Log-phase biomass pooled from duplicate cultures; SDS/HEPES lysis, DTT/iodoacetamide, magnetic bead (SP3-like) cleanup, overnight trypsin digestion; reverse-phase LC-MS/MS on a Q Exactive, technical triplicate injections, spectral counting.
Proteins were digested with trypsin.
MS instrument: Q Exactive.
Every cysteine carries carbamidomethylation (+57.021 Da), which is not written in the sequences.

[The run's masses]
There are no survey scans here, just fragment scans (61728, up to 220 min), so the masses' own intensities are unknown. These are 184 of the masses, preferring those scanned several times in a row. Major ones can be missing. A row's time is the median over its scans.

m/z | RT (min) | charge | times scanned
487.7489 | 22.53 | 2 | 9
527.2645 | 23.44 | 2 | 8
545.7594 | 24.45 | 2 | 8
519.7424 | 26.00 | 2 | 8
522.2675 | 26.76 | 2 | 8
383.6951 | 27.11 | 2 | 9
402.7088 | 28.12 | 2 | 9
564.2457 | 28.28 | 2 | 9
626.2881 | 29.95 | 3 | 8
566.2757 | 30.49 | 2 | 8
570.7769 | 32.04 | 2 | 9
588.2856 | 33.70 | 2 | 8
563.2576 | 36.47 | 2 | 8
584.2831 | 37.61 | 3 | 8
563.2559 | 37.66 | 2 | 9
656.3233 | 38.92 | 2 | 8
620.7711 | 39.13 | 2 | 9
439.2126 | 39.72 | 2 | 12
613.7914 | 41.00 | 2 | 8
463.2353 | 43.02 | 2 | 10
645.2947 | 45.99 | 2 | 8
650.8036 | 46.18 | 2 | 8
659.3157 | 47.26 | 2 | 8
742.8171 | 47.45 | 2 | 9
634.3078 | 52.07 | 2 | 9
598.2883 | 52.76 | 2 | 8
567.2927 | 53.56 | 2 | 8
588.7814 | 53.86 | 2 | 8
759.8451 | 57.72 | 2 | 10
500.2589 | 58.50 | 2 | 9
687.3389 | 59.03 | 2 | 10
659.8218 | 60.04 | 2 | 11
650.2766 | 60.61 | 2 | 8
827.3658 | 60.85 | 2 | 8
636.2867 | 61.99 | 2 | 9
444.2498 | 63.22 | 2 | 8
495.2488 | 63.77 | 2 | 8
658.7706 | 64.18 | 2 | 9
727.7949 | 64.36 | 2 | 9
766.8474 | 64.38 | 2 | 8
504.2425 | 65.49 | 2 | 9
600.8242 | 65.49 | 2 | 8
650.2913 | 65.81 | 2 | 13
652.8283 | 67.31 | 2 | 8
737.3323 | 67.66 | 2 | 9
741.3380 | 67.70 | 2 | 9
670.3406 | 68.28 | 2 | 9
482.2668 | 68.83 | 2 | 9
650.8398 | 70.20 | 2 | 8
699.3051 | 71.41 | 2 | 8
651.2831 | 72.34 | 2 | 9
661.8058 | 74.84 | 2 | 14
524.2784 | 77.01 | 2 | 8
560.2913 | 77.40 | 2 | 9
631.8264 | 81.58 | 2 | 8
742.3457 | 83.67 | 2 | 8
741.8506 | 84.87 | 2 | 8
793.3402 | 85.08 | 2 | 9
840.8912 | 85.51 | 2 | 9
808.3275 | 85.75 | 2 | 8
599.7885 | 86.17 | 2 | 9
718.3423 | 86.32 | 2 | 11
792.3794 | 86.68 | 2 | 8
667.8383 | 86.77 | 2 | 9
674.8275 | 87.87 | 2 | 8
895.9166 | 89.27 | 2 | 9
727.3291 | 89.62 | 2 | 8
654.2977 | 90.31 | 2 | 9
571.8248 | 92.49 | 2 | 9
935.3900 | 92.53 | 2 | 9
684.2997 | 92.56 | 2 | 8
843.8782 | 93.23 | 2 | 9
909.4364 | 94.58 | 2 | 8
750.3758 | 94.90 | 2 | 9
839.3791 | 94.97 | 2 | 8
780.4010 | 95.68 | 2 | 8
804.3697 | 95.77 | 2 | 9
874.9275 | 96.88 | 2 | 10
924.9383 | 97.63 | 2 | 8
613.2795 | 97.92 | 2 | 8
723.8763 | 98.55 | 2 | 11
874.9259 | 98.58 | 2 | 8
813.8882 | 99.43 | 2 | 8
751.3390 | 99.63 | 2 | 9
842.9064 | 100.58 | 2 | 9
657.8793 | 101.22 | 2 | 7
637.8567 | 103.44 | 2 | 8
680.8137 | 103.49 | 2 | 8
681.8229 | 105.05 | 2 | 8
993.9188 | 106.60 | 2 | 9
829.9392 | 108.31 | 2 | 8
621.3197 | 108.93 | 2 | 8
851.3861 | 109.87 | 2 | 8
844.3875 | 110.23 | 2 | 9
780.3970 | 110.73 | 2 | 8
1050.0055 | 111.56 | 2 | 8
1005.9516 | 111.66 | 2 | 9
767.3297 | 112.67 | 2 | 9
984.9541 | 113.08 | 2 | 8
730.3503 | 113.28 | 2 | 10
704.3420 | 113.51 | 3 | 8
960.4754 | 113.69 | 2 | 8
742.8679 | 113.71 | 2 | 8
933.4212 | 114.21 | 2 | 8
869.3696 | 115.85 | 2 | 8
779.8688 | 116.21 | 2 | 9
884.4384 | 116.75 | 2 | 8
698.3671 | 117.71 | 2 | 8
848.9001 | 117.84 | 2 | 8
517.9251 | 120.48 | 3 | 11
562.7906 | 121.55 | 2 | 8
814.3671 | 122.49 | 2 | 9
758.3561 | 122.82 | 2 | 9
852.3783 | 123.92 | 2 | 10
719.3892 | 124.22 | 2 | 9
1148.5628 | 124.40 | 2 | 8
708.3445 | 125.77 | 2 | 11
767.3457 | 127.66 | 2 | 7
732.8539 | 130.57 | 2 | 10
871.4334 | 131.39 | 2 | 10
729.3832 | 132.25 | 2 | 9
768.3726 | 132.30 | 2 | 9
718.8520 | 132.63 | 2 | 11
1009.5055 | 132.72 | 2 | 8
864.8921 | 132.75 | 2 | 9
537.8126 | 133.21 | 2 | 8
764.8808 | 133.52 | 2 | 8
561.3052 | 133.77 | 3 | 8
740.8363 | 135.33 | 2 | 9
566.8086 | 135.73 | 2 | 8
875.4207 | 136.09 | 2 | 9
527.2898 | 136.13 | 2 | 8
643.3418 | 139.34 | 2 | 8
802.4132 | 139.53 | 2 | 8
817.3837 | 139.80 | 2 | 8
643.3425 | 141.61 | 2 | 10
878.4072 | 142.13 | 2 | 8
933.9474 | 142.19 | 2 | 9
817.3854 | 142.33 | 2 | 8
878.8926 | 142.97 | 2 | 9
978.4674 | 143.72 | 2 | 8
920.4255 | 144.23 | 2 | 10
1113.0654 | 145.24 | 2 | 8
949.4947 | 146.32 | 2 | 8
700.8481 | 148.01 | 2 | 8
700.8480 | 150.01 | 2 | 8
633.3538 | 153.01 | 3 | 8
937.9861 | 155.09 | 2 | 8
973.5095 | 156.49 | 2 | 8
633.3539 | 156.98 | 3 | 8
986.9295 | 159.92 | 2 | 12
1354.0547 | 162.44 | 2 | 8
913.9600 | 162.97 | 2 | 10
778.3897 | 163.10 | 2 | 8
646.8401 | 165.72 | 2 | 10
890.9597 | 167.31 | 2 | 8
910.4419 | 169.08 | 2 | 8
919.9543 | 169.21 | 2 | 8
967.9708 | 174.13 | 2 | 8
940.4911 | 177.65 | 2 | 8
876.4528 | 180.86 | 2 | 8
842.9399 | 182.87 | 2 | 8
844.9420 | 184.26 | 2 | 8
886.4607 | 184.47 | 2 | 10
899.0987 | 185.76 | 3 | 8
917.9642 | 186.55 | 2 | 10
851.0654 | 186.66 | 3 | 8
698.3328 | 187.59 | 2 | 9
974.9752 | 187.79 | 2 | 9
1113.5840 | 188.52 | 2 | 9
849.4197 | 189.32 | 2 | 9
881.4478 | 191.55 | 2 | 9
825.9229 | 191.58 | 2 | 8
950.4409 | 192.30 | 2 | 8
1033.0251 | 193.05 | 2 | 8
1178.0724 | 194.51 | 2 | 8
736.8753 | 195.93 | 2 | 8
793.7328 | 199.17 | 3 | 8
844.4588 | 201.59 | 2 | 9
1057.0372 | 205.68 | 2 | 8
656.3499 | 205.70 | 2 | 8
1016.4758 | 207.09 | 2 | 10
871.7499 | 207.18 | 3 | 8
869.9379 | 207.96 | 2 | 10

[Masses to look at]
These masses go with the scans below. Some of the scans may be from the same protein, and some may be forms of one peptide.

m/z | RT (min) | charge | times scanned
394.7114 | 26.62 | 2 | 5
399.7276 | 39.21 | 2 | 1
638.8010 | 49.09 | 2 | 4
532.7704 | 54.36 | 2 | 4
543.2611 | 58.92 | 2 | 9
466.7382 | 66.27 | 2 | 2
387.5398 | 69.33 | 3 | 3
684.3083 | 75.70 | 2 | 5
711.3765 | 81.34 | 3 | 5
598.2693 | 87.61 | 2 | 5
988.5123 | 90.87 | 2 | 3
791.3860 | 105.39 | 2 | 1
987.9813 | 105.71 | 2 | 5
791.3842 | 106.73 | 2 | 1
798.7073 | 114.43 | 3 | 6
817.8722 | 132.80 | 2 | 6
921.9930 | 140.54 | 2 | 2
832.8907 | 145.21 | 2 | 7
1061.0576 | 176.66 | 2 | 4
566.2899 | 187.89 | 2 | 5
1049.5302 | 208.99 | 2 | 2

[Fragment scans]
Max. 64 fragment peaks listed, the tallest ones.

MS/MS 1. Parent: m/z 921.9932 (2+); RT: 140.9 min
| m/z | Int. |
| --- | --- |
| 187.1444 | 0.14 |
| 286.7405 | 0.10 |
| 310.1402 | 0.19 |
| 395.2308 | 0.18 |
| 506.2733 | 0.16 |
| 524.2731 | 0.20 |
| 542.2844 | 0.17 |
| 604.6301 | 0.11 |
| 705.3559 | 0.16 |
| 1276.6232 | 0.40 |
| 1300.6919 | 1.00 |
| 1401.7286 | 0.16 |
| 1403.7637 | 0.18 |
Explained peaks: 310.1402: b3-H2O+, 524.2731: b5-H2O+, 542.2844: b5+, 705.3559: y6+, 1300.6919: y12+, 1401.7286: y13+
Candidate peptides:
- EPTITPSAIQVQEMGLK picked at isotope +1 - about even, 60%
Source protein: EF-hand domain-containing protein (THAPSDRAFT_21640, B8BX37, Thalassiosira pseudonana), if the peptide is right

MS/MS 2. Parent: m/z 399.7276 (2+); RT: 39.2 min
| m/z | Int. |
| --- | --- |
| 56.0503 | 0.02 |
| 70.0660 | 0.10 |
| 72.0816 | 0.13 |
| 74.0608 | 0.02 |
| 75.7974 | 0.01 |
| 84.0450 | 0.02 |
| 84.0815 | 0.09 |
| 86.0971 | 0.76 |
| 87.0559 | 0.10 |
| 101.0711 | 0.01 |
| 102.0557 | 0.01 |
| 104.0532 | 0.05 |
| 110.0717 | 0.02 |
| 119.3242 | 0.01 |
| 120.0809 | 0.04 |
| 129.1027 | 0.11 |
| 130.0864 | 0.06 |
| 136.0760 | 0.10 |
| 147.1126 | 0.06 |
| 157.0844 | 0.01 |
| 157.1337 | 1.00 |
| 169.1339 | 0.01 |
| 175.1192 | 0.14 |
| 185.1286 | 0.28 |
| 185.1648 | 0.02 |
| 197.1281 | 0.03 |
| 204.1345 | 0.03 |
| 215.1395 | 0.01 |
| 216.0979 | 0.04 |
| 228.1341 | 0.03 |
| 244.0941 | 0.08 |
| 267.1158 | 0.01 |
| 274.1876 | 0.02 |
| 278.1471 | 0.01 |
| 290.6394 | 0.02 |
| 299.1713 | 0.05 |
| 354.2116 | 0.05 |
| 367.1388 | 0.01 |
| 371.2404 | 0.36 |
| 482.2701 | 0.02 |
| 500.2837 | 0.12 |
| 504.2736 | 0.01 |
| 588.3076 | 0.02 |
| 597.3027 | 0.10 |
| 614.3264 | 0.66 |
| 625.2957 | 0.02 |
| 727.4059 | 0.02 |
Explained peaks: 70.0660: immonium P, 72.0816: immonium V, 84.0450: immonium E-H2O, 86.0971: immonium L/I, 87.0559: immonium N, 102.0557: immonium E, 157.1337: a2+, 169.1339: PV-CO internal, 175.1192: y1+, 185.1286: b2+, 197.1281: PV internal, 216.0979: NE-CO internal, 228.1341: LN internal, 244.0941: NE internal, 274.1876: y2+, 299.1713: b3+, 354.2116: y3-NH3+, 371.2404: y3+, 482.2701: y4-H2O+, 500.2837: y4+, 597.3027: y5-NH3+, 614.3264: y5+, 727.4059: y6+
Candidate peptides:
- ALNEPVR - almost certain, 99%
Source protein: RL12, ribosomal protein 11 60S large ribosomal subunit (RL12, B8BTS3, Thalassiosira pseudonana)

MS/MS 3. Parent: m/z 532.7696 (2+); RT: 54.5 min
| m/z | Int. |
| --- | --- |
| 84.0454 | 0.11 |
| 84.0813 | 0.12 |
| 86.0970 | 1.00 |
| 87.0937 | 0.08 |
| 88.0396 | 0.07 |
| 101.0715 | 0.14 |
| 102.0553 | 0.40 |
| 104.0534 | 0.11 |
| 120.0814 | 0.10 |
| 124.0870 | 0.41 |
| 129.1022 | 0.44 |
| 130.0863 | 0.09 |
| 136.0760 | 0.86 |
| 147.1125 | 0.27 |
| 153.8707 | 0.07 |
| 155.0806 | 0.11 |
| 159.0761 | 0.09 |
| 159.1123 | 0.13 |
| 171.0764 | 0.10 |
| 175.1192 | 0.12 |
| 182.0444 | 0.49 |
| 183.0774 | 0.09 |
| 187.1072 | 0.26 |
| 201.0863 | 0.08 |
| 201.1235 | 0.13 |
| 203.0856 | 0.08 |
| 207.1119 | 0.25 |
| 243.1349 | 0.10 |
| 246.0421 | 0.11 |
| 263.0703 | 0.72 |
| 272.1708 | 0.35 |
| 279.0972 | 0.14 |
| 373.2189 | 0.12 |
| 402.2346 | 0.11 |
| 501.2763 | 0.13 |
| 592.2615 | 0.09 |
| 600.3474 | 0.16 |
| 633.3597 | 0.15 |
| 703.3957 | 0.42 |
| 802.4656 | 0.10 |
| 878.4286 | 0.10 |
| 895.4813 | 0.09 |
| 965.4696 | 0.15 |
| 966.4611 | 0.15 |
Explained peaks: no ion series assigned
Candidate peptides: unidentified

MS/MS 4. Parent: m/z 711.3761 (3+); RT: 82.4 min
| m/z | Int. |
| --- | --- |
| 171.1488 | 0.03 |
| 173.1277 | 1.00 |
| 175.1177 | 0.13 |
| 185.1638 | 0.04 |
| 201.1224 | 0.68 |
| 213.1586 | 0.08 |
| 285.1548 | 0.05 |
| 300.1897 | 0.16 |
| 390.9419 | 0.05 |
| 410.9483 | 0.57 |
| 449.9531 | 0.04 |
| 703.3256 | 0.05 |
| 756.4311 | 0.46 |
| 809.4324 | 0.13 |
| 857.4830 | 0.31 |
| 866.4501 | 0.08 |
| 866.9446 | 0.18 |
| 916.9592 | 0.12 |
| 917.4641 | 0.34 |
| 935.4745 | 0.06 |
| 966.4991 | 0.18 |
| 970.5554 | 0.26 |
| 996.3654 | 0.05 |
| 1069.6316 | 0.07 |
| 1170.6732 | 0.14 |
Explained peaks: 173.1277: a2+, 175.1177: y1+, 185.1638: VL-CO internal, 201.1224: b2+, 213.1586: VL internal, 300.1897: b3+, 756.4311: y6+, 857.4830: y7+, 866.4501: y16++, 916.9592: y17++, 966.4991: y18++, 970.5554: y8+, 1069.6316: y9+, 1170.6732: y10+
Candidate peptides:
- TVVTDSSGNTTVLTPEQVKR - highly likely, 90%
Source protein: Photosystem II extrinsic protein V (psbV, A0T0N2, Thalassiosira pseudonana)

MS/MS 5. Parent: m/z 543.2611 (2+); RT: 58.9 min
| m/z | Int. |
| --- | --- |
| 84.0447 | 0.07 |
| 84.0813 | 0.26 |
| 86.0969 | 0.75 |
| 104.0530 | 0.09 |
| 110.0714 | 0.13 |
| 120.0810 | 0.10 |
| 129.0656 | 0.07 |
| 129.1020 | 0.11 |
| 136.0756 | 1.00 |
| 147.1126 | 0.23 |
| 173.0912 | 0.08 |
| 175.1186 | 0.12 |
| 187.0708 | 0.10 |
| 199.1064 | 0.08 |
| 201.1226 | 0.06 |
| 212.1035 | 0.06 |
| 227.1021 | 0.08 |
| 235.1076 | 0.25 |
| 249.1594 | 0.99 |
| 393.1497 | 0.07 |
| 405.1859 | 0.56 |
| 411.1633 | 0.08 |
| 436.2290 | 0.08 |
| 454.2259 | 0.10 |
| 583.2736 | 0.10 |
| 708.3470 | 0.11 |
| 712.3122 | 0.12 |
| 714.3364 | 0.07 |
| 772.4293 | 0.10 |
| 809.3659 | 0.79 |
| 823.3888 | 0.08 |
Explained peaks: 84.0447: immonium E-H2O, 84.0813: immonium K-NH3, 86.0969: immonium L/I, 129.1020: y1-H2O+, 136.0756: immonium Y, 147.1126: y1+, 187.0708: EG internal, 199.1064: PE-CO internal, 227.1021: PE internal, 249.1594: a2+, 405.1859: y7++, 454.2259: y4+, 583.2736: y5+, 712.3122: y6+, 809.3659: y7+
Candidate peptides:
- LYPEEGYSK - almost certain, 99%
Source protein: CRAL-TRIO domain-containing protein (THAPSDRAFT_24725, B8CBU4, Thalassiosira pseudonana)

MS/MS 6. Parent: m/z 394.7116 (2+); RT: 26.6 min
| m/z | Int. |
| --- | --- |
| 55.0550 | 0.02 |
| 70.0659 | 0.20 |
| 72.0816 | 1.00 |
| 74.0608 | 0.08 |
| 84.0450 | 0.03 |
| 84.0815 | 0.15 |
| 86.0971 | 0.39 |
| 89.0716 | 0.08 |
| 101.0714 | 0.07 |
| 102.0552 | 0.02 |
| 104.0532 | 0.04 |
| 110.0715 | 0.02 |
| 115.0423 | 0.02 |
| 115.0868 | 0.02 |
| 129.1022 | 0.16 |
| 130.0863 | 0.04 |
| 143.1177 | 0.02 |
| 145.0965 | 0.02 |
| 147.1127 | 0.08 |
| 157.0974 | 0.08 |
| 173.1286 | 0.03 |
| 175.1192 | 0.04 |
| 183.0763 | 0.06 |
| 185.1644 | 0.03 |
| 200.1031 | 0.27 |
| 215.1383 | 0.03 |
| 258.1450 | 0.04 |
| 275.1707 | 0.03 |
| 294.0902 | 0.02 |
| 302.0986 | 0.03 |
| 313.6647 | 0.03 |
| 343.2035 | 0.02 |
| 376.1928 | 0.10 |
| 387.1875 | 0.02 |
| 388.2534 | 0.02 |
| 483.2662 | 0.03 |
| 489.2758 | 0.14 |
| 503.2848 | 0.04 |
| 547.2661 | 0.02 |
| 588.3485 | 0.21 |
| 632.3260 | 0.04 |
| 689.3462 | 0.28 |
Explained peaks: 72.0816: immonium V, 84.0450: immonium E-H2O, 84.0815: immonium K-NH3, 86.0971: immonium L/I, 101.0714: immonium Q, 102.0552: immonium E, 129.1022: a2+, 130.0863: y1-NH3+, 147.1127: y1+, 157.0974: b2+, 258.1450: a3+, 275.1707: y2+, 302.0986: GED internal, 388.2534: y3+, 503.2848: y4+, 632.3260: y5+, 689.3462: y6+
Candidate peptides:
- VGEDIQK - almost certain, 98%
Source protein: RL12, ribosomal protein 11 60S large ribosomal subunit (RL12, B8BTS3, Thalassiosira pseudonana)

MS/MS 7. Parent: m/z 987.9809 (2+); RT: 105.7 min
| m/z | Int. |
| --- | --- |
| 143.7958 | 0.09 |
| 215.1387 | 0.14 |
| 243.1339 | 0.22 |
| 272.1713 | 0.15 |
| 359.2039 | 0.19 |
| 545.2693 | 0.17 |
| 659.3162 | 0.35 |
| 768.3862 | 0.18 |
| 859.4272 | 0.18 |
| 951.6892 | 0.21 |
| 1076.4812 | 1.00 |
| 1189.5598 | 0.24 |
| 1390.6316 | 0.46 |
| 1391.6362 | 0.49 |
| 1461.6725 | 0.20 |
Explained peaks: 215.1387: a2+, 243.1339: b2+, 272.1713: y2+, 359.2039: y3+, 545.2693: y5+, 659.3162: y6+, 768.3862: b8-H2O+, 859.4272: y8+, 1076.4812: y10+, 1189.5598: y11+, 1390.6316: y13+, 1391.6362: y13+ iso1, 1461.6725: y14+
Candidate peptides:
- EILGTANSIGCTVNGESPR - almost certain, 99%
Source protein: RL12, ribosomal protein 11 60S large ribosomal subunit (RL12, B8BTS3, Thalassiosira pseudonana)

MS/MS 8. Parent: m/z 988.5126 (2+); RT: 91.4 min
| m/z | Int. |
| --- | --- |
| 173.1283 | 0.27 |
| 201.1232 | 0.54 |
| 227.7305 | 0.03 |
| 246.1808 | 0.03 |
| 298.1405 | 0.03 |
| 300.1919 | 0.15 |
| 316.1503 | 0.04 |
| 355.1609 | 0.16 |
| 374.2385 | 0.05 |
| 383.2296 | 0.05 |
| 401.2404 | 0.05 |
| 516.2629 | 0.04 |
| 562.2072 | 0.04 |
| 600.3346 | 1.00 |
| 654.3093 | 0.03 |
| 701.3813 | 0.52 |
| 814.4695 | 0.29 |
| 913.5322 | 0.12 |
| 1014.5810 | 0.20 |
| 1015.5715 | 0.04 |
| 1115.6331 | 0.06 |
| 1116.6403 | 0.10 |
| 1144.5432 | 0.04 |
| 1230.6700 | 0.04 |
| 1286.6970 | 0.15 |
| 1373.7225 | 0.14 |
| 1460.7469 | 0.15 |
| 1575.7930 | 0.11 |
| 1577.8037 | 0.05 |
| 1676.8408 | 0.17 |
Against scan 4, the neutral mass is about 156.10 Da lighter. Shared peaks include that scan's b2+ and b3+. Moved by the same mass: scan 4's y6+ to 600.3346 (y5+ here), y7+ to 701.3813 (y6+ here), y8+ to 814.4695 (y7+ here), y9+ to 913.5322 (y8+ here), y10+ to 1014.5810 (y9+ here).
Explained peaks: 173.1283: a2+, 201.1232: b2+, 246.1808: y2+, 298.1405: VTD-H2O internal, 300.1919: b3+, 316.1503: VTD internal, 355.1609: PEQ internal, 374.2385: y3+, 383.2296: b4-H2O+, 401.2404: b4+, 516.2629: b5+, 600.3346: y5+, 701.3813: y6+, 814.4695: y7+, 913.5322: y8+, 1014.5810: y9+, 1115.6331: y10+, 1144.5432: b12-H2O+, 1286.6970: y12+, 1373.7225: y13+, 1460.7469: y14+, 1575.7930: y15+, 1676.8408: y16+
Candidate peptides:
- TVVTDSSGNTTVLTPEQVK - almost certain, 99%
Source protein: Photosystem II extrinsic protein V (psbV, A0T0N2, Thalassiosira pseudonana)

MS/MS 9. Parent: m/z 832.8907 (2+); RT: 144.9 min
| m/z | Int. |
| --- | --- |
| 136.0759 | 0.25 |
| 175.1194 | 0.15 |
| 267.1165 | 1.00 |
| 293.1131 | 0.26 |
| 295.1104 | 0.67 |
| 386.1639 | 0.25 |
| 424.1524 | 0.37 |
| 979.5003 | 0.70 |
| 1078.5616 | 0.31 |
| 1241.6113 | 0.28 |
Explained peaks: 136.0759: immonium Y, 175.1194: y1+, 267.1165: a2+, 293.1131: YE internal, 295.1104: b2+, 424.1524: b3+, 979.5003: y8+, 1078.5616: y9+, 1241.6113: y10+
Candidate peptides:
- MYEYVNNFTNTLR - highly likely, 90%
Source protein: EF-hand domain-containing protein (THAPSDRAFT_21640, B8BX37, Thalassiosira pseudonana)

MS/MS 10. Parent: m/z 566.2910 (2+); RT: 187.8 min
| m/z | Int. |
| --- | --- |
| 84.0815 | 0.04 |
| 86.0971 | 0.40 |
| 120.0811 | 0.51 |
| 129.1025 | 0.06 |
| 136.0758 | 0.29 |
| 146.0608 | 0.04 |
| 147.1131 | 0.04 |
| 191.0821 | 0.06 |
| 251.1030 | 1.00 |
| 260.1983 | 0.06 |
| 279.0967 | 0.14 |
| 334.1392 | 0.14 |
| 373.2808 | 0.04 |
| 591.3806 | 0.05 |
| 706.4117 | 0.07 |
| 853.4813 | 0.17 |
Explained peaks: 84.0815: immonium K-NH3, 86.0971: immonium L/I, 120.0811: immonium F, 129.1025: y1-H2O+, 136.0758: immonium Y, 147.1131: y1+, 251.1030: a2+, 260.1983: y2+, 279.0967: b2+, 334.1392: FDA internal, 373.2808: y3+, 591.3806: y5+, 706.4117: y6+, 853.4813: y7+
Candidate peptides:
- DYFDAFLLK - almost certain, 99%
Source protein: Calcium/calmodulin-dependent protein kinase II association-domain domain-containing protein (PHATRDRAFT_39236, B7G7G0, Phaeodactylum tricornutum)

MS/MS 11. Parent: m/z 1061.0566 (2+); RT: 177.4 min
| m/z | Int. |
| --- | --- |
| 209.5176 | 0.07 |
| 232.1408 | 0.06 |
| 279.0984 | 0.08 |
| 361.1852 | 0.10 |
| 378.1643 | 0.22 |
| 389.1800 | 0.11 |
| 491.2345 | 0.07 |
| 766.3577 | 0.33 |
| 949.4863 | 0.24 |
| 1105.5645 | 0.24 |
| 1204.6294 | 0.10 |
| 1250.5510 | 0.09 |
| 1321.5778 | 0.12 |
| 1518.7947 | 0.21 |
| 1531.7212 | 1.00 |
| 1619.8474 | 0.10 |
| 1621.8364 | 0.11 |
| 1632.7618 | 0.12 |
Explained peaks: 361.1852: a4+, 389.1800: b4+, 949.4863: y9+, 1105.5645: y11+, 1204.6294: y12+, 1518.7947: y15+, 1619.8474: y16+
Candidate peptides:
- SPGFITSNLVGVSDDGTTLIK - highly likely, 90%
Source protein: EF-hand domain-containing protein (THAPSDRAFT_21640, B8BX37, Thalassiosira pseudonana)

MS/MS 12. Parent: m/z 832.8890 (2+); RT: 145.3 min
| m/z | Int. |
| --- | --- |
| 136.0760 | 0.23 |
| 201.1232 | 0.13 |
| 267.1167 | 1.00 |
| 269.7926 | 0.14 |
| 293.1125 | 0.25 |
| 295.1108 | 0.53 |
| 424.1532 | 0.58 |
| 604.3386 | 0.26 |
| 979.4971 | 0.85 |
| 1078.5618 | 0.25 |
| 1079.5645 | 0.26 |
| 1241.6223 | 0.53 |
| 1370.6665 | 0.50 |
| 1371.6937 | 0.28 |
Same precursor as scan 9 and at about the same time. Recurring here: that scan's b2+, b3+, y8+, y9+ and y10+.
Explained peaks: 136.0760: immonium Y, 267.1167: a2+, 293.1125: YE internal, 295.1108: b2+, 424.1532: b3+, 604.3386: y5+, 979.4971: y8+, 1078.5618: y9+, 1079.5645: y9+ iso1, 1241.6223: y10+, 1370.6665: y11+
Candidate peptides:
- MYEYVNNFTNTLR - highly likely, 90%
Source protein: EF-hand domain-containing protein (THAPSDRAFT_21640, B8BX37, Thalassiosira pseudonana)

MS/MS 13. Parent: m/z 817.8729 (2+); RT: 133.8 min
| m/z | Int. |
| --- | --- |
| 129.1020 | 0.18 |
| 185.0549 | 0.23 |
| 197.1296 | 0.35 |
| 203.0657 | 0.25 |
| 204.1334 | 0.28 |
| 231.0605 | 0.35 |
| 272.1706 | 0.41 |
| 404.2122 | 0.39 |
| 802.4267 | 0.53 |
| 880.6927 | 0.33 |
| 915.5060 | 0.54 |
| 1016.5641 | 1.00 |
Explained peaks: 129.1020: y1-H2O+, 203.0657: a2+, 204.1334: y2+, 231.0605: b2+, 404.2122: y4+, 802.4267: y8+, 915.5060: y9+, 1016.5641: y10+
Candidate peptides:
- DDSDDATLIDAVEAGK - highly likely, 90%
Source protein: EF-hand domain-containing protein (THAPSDRAFT_21640, B8BX37, Thalassiosira pseudonana)

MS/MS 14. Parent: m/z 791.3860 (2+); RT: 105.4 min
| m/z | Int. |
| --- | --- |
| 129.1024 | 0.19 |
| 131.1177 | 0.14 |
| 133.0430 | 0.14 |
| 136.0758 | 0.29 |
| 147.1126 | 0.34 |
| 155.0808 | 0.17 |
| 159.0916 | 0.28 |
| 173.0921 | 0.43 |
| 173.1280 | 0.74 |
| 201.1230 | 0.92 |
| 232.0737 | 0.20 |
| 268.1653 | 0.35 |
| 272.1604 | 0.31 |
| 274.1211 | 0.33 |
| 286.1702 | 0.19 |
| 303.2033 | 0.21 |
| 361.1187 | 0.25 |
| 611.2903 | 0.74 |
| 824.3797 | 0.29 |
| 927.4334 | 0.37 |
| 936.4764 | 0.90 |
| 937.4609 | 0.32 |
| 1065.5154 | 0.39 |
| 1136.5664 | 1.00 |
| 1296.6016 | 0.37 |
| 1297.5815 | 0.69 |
Explained peaks: 129.1024: y1-H2O+, 133.0430: immonium C(cam), 136.0758: immonium Y, 147.1126: y1+, 155.0808: b2-H2O+, 173.0921: b2+, 232.0737: CA internal, 268.1653: b3-H2O+, 274.1211: LC internal, 361.1187: CAE internal, 936.4764: y8+, 1065.5154: y9+, 1136.5664: y10+, 1296.6016: y11+
Candidate peptides:
- ATLCAEYNNLDAVK - highly likely, 90%
Source protein: glutamate-1-semialdehyde 2,1-aminomutase (THAPS_258111, B5YMQ0, Thalassiosira pseudonana)

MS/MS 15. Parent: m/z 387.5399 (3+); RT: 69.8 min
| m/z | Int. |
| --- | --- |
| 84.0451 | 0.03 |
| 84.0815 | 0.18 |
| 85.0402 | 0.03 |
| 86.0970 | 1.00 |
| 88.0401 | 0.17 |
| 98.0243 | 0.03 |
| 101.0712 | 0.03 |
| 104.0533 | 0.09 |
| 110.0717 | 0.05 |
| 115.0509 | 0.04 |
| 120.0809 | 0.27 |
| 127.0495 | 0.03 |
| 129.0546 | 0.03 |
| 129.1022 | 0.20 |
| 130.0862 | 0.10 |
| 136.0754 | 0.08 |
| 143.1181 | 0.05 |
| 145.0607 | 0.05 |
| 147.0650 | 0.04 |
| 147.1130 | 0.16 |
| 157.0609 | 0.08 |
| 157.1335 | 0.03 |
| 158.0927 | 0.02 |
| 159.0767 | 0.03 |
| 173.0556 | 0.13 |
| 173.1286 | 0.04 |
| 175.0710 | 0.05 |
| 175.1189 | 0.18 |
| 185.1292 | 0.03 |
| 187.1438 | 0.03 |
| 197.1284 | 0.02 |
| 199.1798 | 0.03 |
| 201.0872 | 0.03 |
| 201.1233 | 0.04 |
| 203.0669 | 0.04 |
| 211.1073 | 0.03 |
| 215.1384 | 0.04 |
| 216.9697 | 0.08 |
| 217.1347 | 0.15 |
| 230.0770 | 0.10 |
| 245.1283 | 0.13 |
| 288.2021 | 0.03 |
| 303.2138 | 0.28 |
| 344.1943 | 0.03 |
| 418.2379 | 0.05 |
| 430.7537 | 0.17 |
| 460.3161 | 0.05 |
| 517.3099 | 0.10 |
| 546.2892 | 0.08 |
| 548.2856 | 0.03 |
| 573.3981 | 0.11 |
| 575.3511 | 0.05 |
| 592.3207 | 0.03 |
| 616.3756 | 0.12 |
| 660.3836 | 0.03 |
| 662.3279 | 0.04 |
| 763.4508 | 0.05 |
Explained peaks: 84.0815: immonium K-NH3, 88.0401: a1+, 120.0809: immonium F, 145.0607: a2+, 158.0927: y1-NH3+, 173.0556: b2+, 175.1189: y1+, 230.0770: b3+, 303.2138: y2+, 344.1943: PFV internal, 418.2379: y3+, 430.7537: y7++, 517.3099: y4+, 616.3756: y5+, 763.4508: y6+
Candidate peptides:
- DGGAPFVVDKR - almost certain, 99%
Source protein: EF-hand domain-containing protein (THAPSDRAFT_21640, B8BX37, Thalassiosira pseudonana)

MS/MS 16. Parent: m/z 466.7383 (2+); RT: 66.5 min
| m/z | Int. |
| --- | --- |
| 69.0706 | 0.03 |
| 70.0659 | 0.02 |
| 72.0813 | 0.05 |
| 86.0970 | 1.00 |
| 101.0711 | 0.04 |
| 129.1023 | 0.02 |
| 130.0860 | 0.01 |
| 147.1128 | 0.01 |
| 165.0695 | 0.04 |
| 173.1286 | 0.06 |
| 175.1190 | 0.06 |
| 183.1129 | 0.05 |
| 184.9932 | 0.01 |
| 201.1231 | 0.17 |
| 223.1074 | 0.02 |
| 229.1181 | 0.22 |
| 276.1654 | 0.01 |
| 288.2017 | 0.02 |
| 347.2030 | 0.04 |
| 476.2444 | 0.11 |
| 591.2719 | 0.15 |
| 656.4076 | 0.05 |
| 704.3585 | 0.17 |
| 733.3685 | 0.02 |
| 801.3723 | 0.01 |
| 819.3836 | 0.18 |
Explained peaks: 86.0970: immonium L/I, 175.1190: y1+, 201.1231: a2+, 229.1181: b2+, 276.1654: y2+, 347.2030: y3+, 476.2444: y4+, 591.2719: y5+, 704.3585: y6+, 801.3723: y7-H2O+, 819.3836: y7+
Candidate peptides:
- IDLDEATR - almost certain, 99%
Source protein: Photosystem II extrinsic protein V (psbV, A0T0N2, Thalassiosira pseudonana)

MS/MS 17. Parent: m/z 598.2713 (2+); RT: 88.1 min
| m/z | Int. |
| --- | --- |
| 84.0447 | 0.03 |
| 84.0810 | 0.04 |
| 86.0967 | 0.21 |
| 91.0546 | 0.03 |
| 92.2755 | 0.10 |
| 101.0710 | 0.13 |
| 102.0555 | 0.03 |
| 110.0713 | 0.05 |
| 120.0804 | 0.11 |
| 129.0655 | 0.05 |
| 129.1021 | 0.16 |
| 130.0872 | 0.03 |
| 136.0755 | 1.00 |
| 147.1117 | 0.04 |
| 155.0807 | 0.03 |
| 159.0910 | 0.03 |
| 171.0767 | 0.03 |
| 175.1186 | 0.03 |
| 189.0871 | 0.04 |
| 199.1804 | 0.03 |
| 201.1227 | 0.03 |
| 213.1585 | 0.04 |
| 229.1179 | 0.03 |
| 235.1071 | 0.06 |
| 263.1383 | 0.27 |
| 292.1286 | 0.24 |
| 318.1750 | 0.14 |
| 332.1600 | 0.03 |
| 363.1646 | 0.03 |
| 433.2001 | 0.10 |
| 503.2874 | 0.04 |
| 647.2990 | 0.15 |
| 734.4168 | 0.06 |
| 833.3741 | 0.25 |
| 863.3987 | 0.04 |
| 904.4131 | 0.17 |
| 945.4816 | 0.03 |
Explained peaks: 84.0810: immonium K-NH3, 101.0710: a2+, 129.0655: b2+, 129.1021: y1-H2O+, 130.0872: y1-NH3+, 136.0755: immonium Y, 147.1117: y1+, 159.0910: immonium W, 235.1071: AY internal, 292.1286: b3+, 318.1750: y3+, 363.1646: b4+, 433.2001: y4+, 647.2990: y6+, 833.3741: y7+, 904.4131: y8+
Candidate peptides:
- GAYAWDVDGNK - almost certain, 99%
Source protein: glutamate-1-semialdehyde 2,1-aminomutase (THAPS_258111, B5YMQ0, Thalassiosira pseudonana)

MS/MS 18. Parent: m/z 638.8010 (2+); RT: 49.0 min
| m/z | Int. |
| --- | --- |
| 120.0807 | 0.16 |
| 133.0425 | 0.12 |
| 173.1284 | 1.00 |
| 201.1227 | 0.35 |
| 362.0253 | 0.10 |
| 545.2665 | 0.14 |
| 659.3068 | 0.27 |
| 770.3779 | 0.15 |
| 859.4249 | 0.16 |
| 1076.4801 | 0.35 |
Compared with scan 7, the neutral mass is about 698.36 Da lighter. Recurring here: scan 7's y5+, y6+, y8+ and y10+.
Explained peaks: 133.0425: immonium C(cam), 173.1284: a2+, 201.1227: b2+, 545.2665: y5+, 659.3068: y6+, 859.4249: y8+, 1076.4801: y10+
Candidate peptides:
- SIGCTVNGESPR - highly likely, 90%
Source protein: RL12, ribosomal protein 11 60S large ribosomal subunit (RL12, B8BTS3, Thalassiosira pseudonana)

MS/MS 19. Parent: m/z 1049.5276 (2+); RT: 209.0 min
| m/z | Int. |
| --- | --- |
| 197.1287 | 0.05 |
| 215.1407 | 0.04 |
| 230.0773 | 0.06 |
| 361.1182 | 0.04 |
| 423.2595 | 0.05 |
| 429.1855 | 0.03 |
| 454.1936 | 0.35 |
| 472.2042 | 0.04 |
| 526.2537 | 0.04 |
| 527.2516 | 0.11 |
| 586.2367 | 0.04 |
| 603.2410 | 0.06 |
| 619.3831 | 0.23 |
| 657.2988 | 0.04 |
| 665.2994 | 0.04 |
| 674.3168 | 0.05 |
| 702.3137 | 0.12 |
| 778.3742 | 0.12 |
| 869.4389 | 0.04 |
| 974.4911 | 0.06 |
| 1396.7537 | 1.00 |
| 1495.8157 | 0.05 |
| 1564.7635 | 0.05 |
Explained peaks: no ion series assigned
Candidate peptides: unassigned

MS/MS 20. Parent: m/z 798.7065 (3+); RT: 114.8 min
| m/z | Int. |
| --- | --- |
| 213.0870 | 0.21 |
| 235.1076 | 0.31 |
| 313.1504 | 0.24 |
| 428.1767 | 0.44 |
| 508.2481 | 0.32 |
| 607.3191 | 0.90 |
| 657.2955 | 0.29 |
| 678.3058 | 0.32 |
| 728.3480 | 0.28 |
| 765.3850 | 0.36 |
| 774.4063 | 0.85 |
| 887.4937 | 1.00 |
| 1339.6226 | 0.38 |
Explained peaks: 313.1504: PSQ internal, 428.1767: PSQD internal, 508.2481: b5+, 607.3191: b6+, 657.2955: y5+, 678.3058: y12++, 728.3480: y6+, 765.3850: y7-CH4SO+
Candidate peptides:
- AAHEVVMDSVPSQDVTAYTAM[Oxidation]R - about even, 60%
Source protein: 60S ribosomal protein L13 (RL13e, B8C0K6, Thalassiosira pseudonana), if the peptide is right

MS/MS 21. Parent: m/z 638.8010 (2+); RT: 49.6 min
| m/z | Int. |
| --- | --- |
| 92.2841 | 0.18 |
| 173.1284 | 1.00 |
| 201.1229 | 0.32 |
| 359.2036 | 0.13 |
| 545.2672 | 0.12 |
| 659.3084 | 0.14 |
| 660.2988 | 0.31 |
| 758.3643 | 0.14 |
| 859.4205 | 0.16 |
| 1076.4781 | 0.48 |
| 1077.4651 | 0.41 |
The same precursor as scan 18. The peaks in common include scan 18's b2+, y5+, y6+, y8+ and y10+.
Explained peaks: 173.1284: a2+, 201.1229: b2+, 359.2036: y3+, 545.2672: y5+, 659.3084: y6+, 859.4205: y8+, 1076.4781: y10+
Candidate peptides:
- SIGCTVNGESPR - almost certain, 99%
Source protein: RL12, ribosomal protein 11 60S large ribosomal subunit (RL12, B8BTS3, Thalassiosira pseudonana)

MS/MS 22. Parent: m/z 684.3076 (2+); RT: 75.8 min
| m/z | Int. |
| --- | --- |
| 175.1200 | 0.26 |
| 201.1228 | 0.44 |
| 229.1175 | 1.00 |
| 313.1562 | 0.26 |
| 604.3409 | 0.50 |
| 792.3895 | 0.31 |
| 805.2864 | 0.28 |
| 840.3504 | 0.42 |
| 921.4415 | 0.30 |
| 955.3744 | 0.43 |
Explained peaks: 175.1200: y1+, 201.1228: a2+, 229.1175: b2+, 840.3504: y8+, 955.3744: y9+
Candidate peptides:
- IDLADGDGSGYER - highly likely, 90%
Source protein: At-like rab-type small G protein (THAPSDRAFT_32223, B8BVR9, Thalassiosira pseudonana)

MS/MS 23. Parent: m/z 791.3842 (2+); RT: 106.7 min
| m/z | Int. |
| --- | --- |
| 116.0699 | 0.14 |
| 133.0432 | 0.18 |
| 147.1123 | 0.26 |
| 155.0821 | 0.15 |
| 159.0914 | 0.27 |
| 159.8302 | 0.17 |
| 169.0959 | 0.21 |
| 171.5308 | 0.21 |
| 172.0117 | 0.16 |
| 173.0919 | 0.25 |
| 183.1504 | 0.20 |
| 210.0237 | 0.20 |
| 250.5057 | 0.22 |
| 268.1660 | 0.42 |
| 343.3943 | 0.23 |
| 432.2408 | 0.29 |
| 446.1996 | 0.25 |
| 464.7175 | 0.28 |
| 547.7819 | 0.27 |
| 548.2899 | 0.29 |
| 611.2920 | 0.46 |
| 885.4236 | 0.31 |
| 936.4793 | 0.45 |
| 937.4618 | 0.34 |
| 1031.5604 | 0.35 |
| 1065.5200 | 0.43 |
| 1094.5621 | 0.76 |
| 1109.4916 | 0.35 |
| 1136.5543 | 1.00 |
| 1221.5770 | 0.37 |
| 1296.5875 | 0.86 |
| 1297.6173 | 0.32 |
The same precursor as scan 14. Shared peaks include that scan's b2+, y1+, y8+, y9+, y10+ and y11+.
Explained peaks: 133.0432: immonium C(cam), 147.1123: y1+, 155.0821: b2-H2O+, 173.0919: b2+, 268.1660: b3-H2O+, 432.2408: y4+, 936.4793: y8+, 1065.5200: y9+, 1136.5543: y10+, 1296.5875: y11+
Candidate peptides:
- ATLCAEYNNLDAVK - almost certain, 99%
Source protein: glutamate-1-semialdehyde 2,1-aminomutase (THAPS_258111, B5YMQ0, Thalassiosira pseudonana)

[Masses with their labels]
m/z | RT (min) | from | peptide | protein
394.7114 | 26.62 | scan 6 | VGEDIQK | RL12
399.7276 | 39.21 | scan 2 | ALNEPVR | RL12
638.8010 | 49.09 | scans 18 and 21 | SIGCTVNGESPR | RL12
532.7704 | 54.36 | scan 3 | unknown | -
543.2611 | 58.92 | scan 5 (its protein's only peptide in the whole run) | LYPEEGYSK | CRAL-TRIO domain-containing protein (B8CBU4) (rests on one peptide)
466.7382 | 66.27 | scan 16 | IDLDEATR | psbV
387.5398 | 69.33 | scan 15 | DGGAPFVVDKR | EF-hand domain-containing protein (B8BX37)
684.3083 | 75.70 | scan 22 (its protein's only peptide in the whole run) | IDLADGDGSGYER | At-like rab-type small G protein (B8BVR9) (rests on one peptide)
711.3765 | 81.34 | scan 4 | TVVTDSSGNTTVLTPEQVKR | psbV
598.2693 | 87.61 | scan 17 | GAYAWDVDGNK | glutamate-1-semialdehyde 2,1-aminomutase (B5YMQ0)
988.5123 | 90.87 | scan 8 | TVVTDSSGNTTVLTPEQVK | psbV
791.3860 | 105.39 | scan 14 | ATLCAEYNNLDAVK | glutamate-1-semialdehyde 2,1-aminomutase (B5YMQ0)
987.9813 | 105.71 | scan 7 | EILGTANSIGCTVNGESPR | RL12
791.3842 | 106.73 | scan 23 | ATLCAEYNNLDAVK | glutamate-1-semialdehyde 2,1-aminomutase (B5YMQ0)
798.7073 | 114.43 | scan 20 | AAHEVVMDSVPSQDVTAYTAM[Oxidation]R (uncertain) | RL13e, if the peptide is right
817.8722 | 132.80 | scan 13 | DDSDDATLIDAVEAGK | EF-hand domain-containing protein (B8BX37)
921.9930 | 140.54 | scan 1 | EPTITPSAIQVQEMGLK picked at isotope +1 (uncertain) | EF-hand domain-containing protein (B8BX37), if the peptide is right
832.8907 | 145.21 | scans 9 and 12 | MYEYVNNFTNTLR | EF-hand domain-containing protein (B8BX37)
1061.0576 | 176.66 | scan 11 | SPGFITSNLVGVSDDGTTLIK | EF-hand domain-containing protein (B8BX37)
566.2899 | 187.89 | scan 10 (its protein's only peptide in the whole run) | DYFDAFLLK | Calcium/calmodulin-dependent protein kinase II association-domain domain-containing protein (B7G7G0) (rests on one peptide)
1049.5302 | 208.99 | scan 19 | unknown | -

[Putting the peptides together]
- Scans 2, 6, 7, 18 and 21: 4 peptides of RL12, ribosomal protein 11 60S large ribosomal subunit (RL12, B8BTS3, Thalassiosira pseudonana). These scans cover residues 41-47, 83-89 and 130-148 of its 164 residues.
- Scans 4, 8 and 16: 3 peptides of Photosystem II extrinsic protein V (psbV, A0T0N2, Thalassiosira pseudonana). These scans cover residues 27-54 of its 163 residues.
- Scans 9, 11, 12, 13 and 15: 4 peptides of EF-hand domain-containing protein (THAPSDRAFT_21640, B8BX37, Thalassiosira pseudonana). These scans cover residues 125-140, 232-242, 365-385 and 442-454 of its 560 residues. Scan 1 may belong here too.
- Scans 14, 17 and 23: 2 peptides of glutamate-1-semialdehyde 2,1-aminomutase (THAPS_258111, B5YMQ0, Thalassiosira pseudonana). These scans cover residues 81-91 and 215-228 of its 465 residues.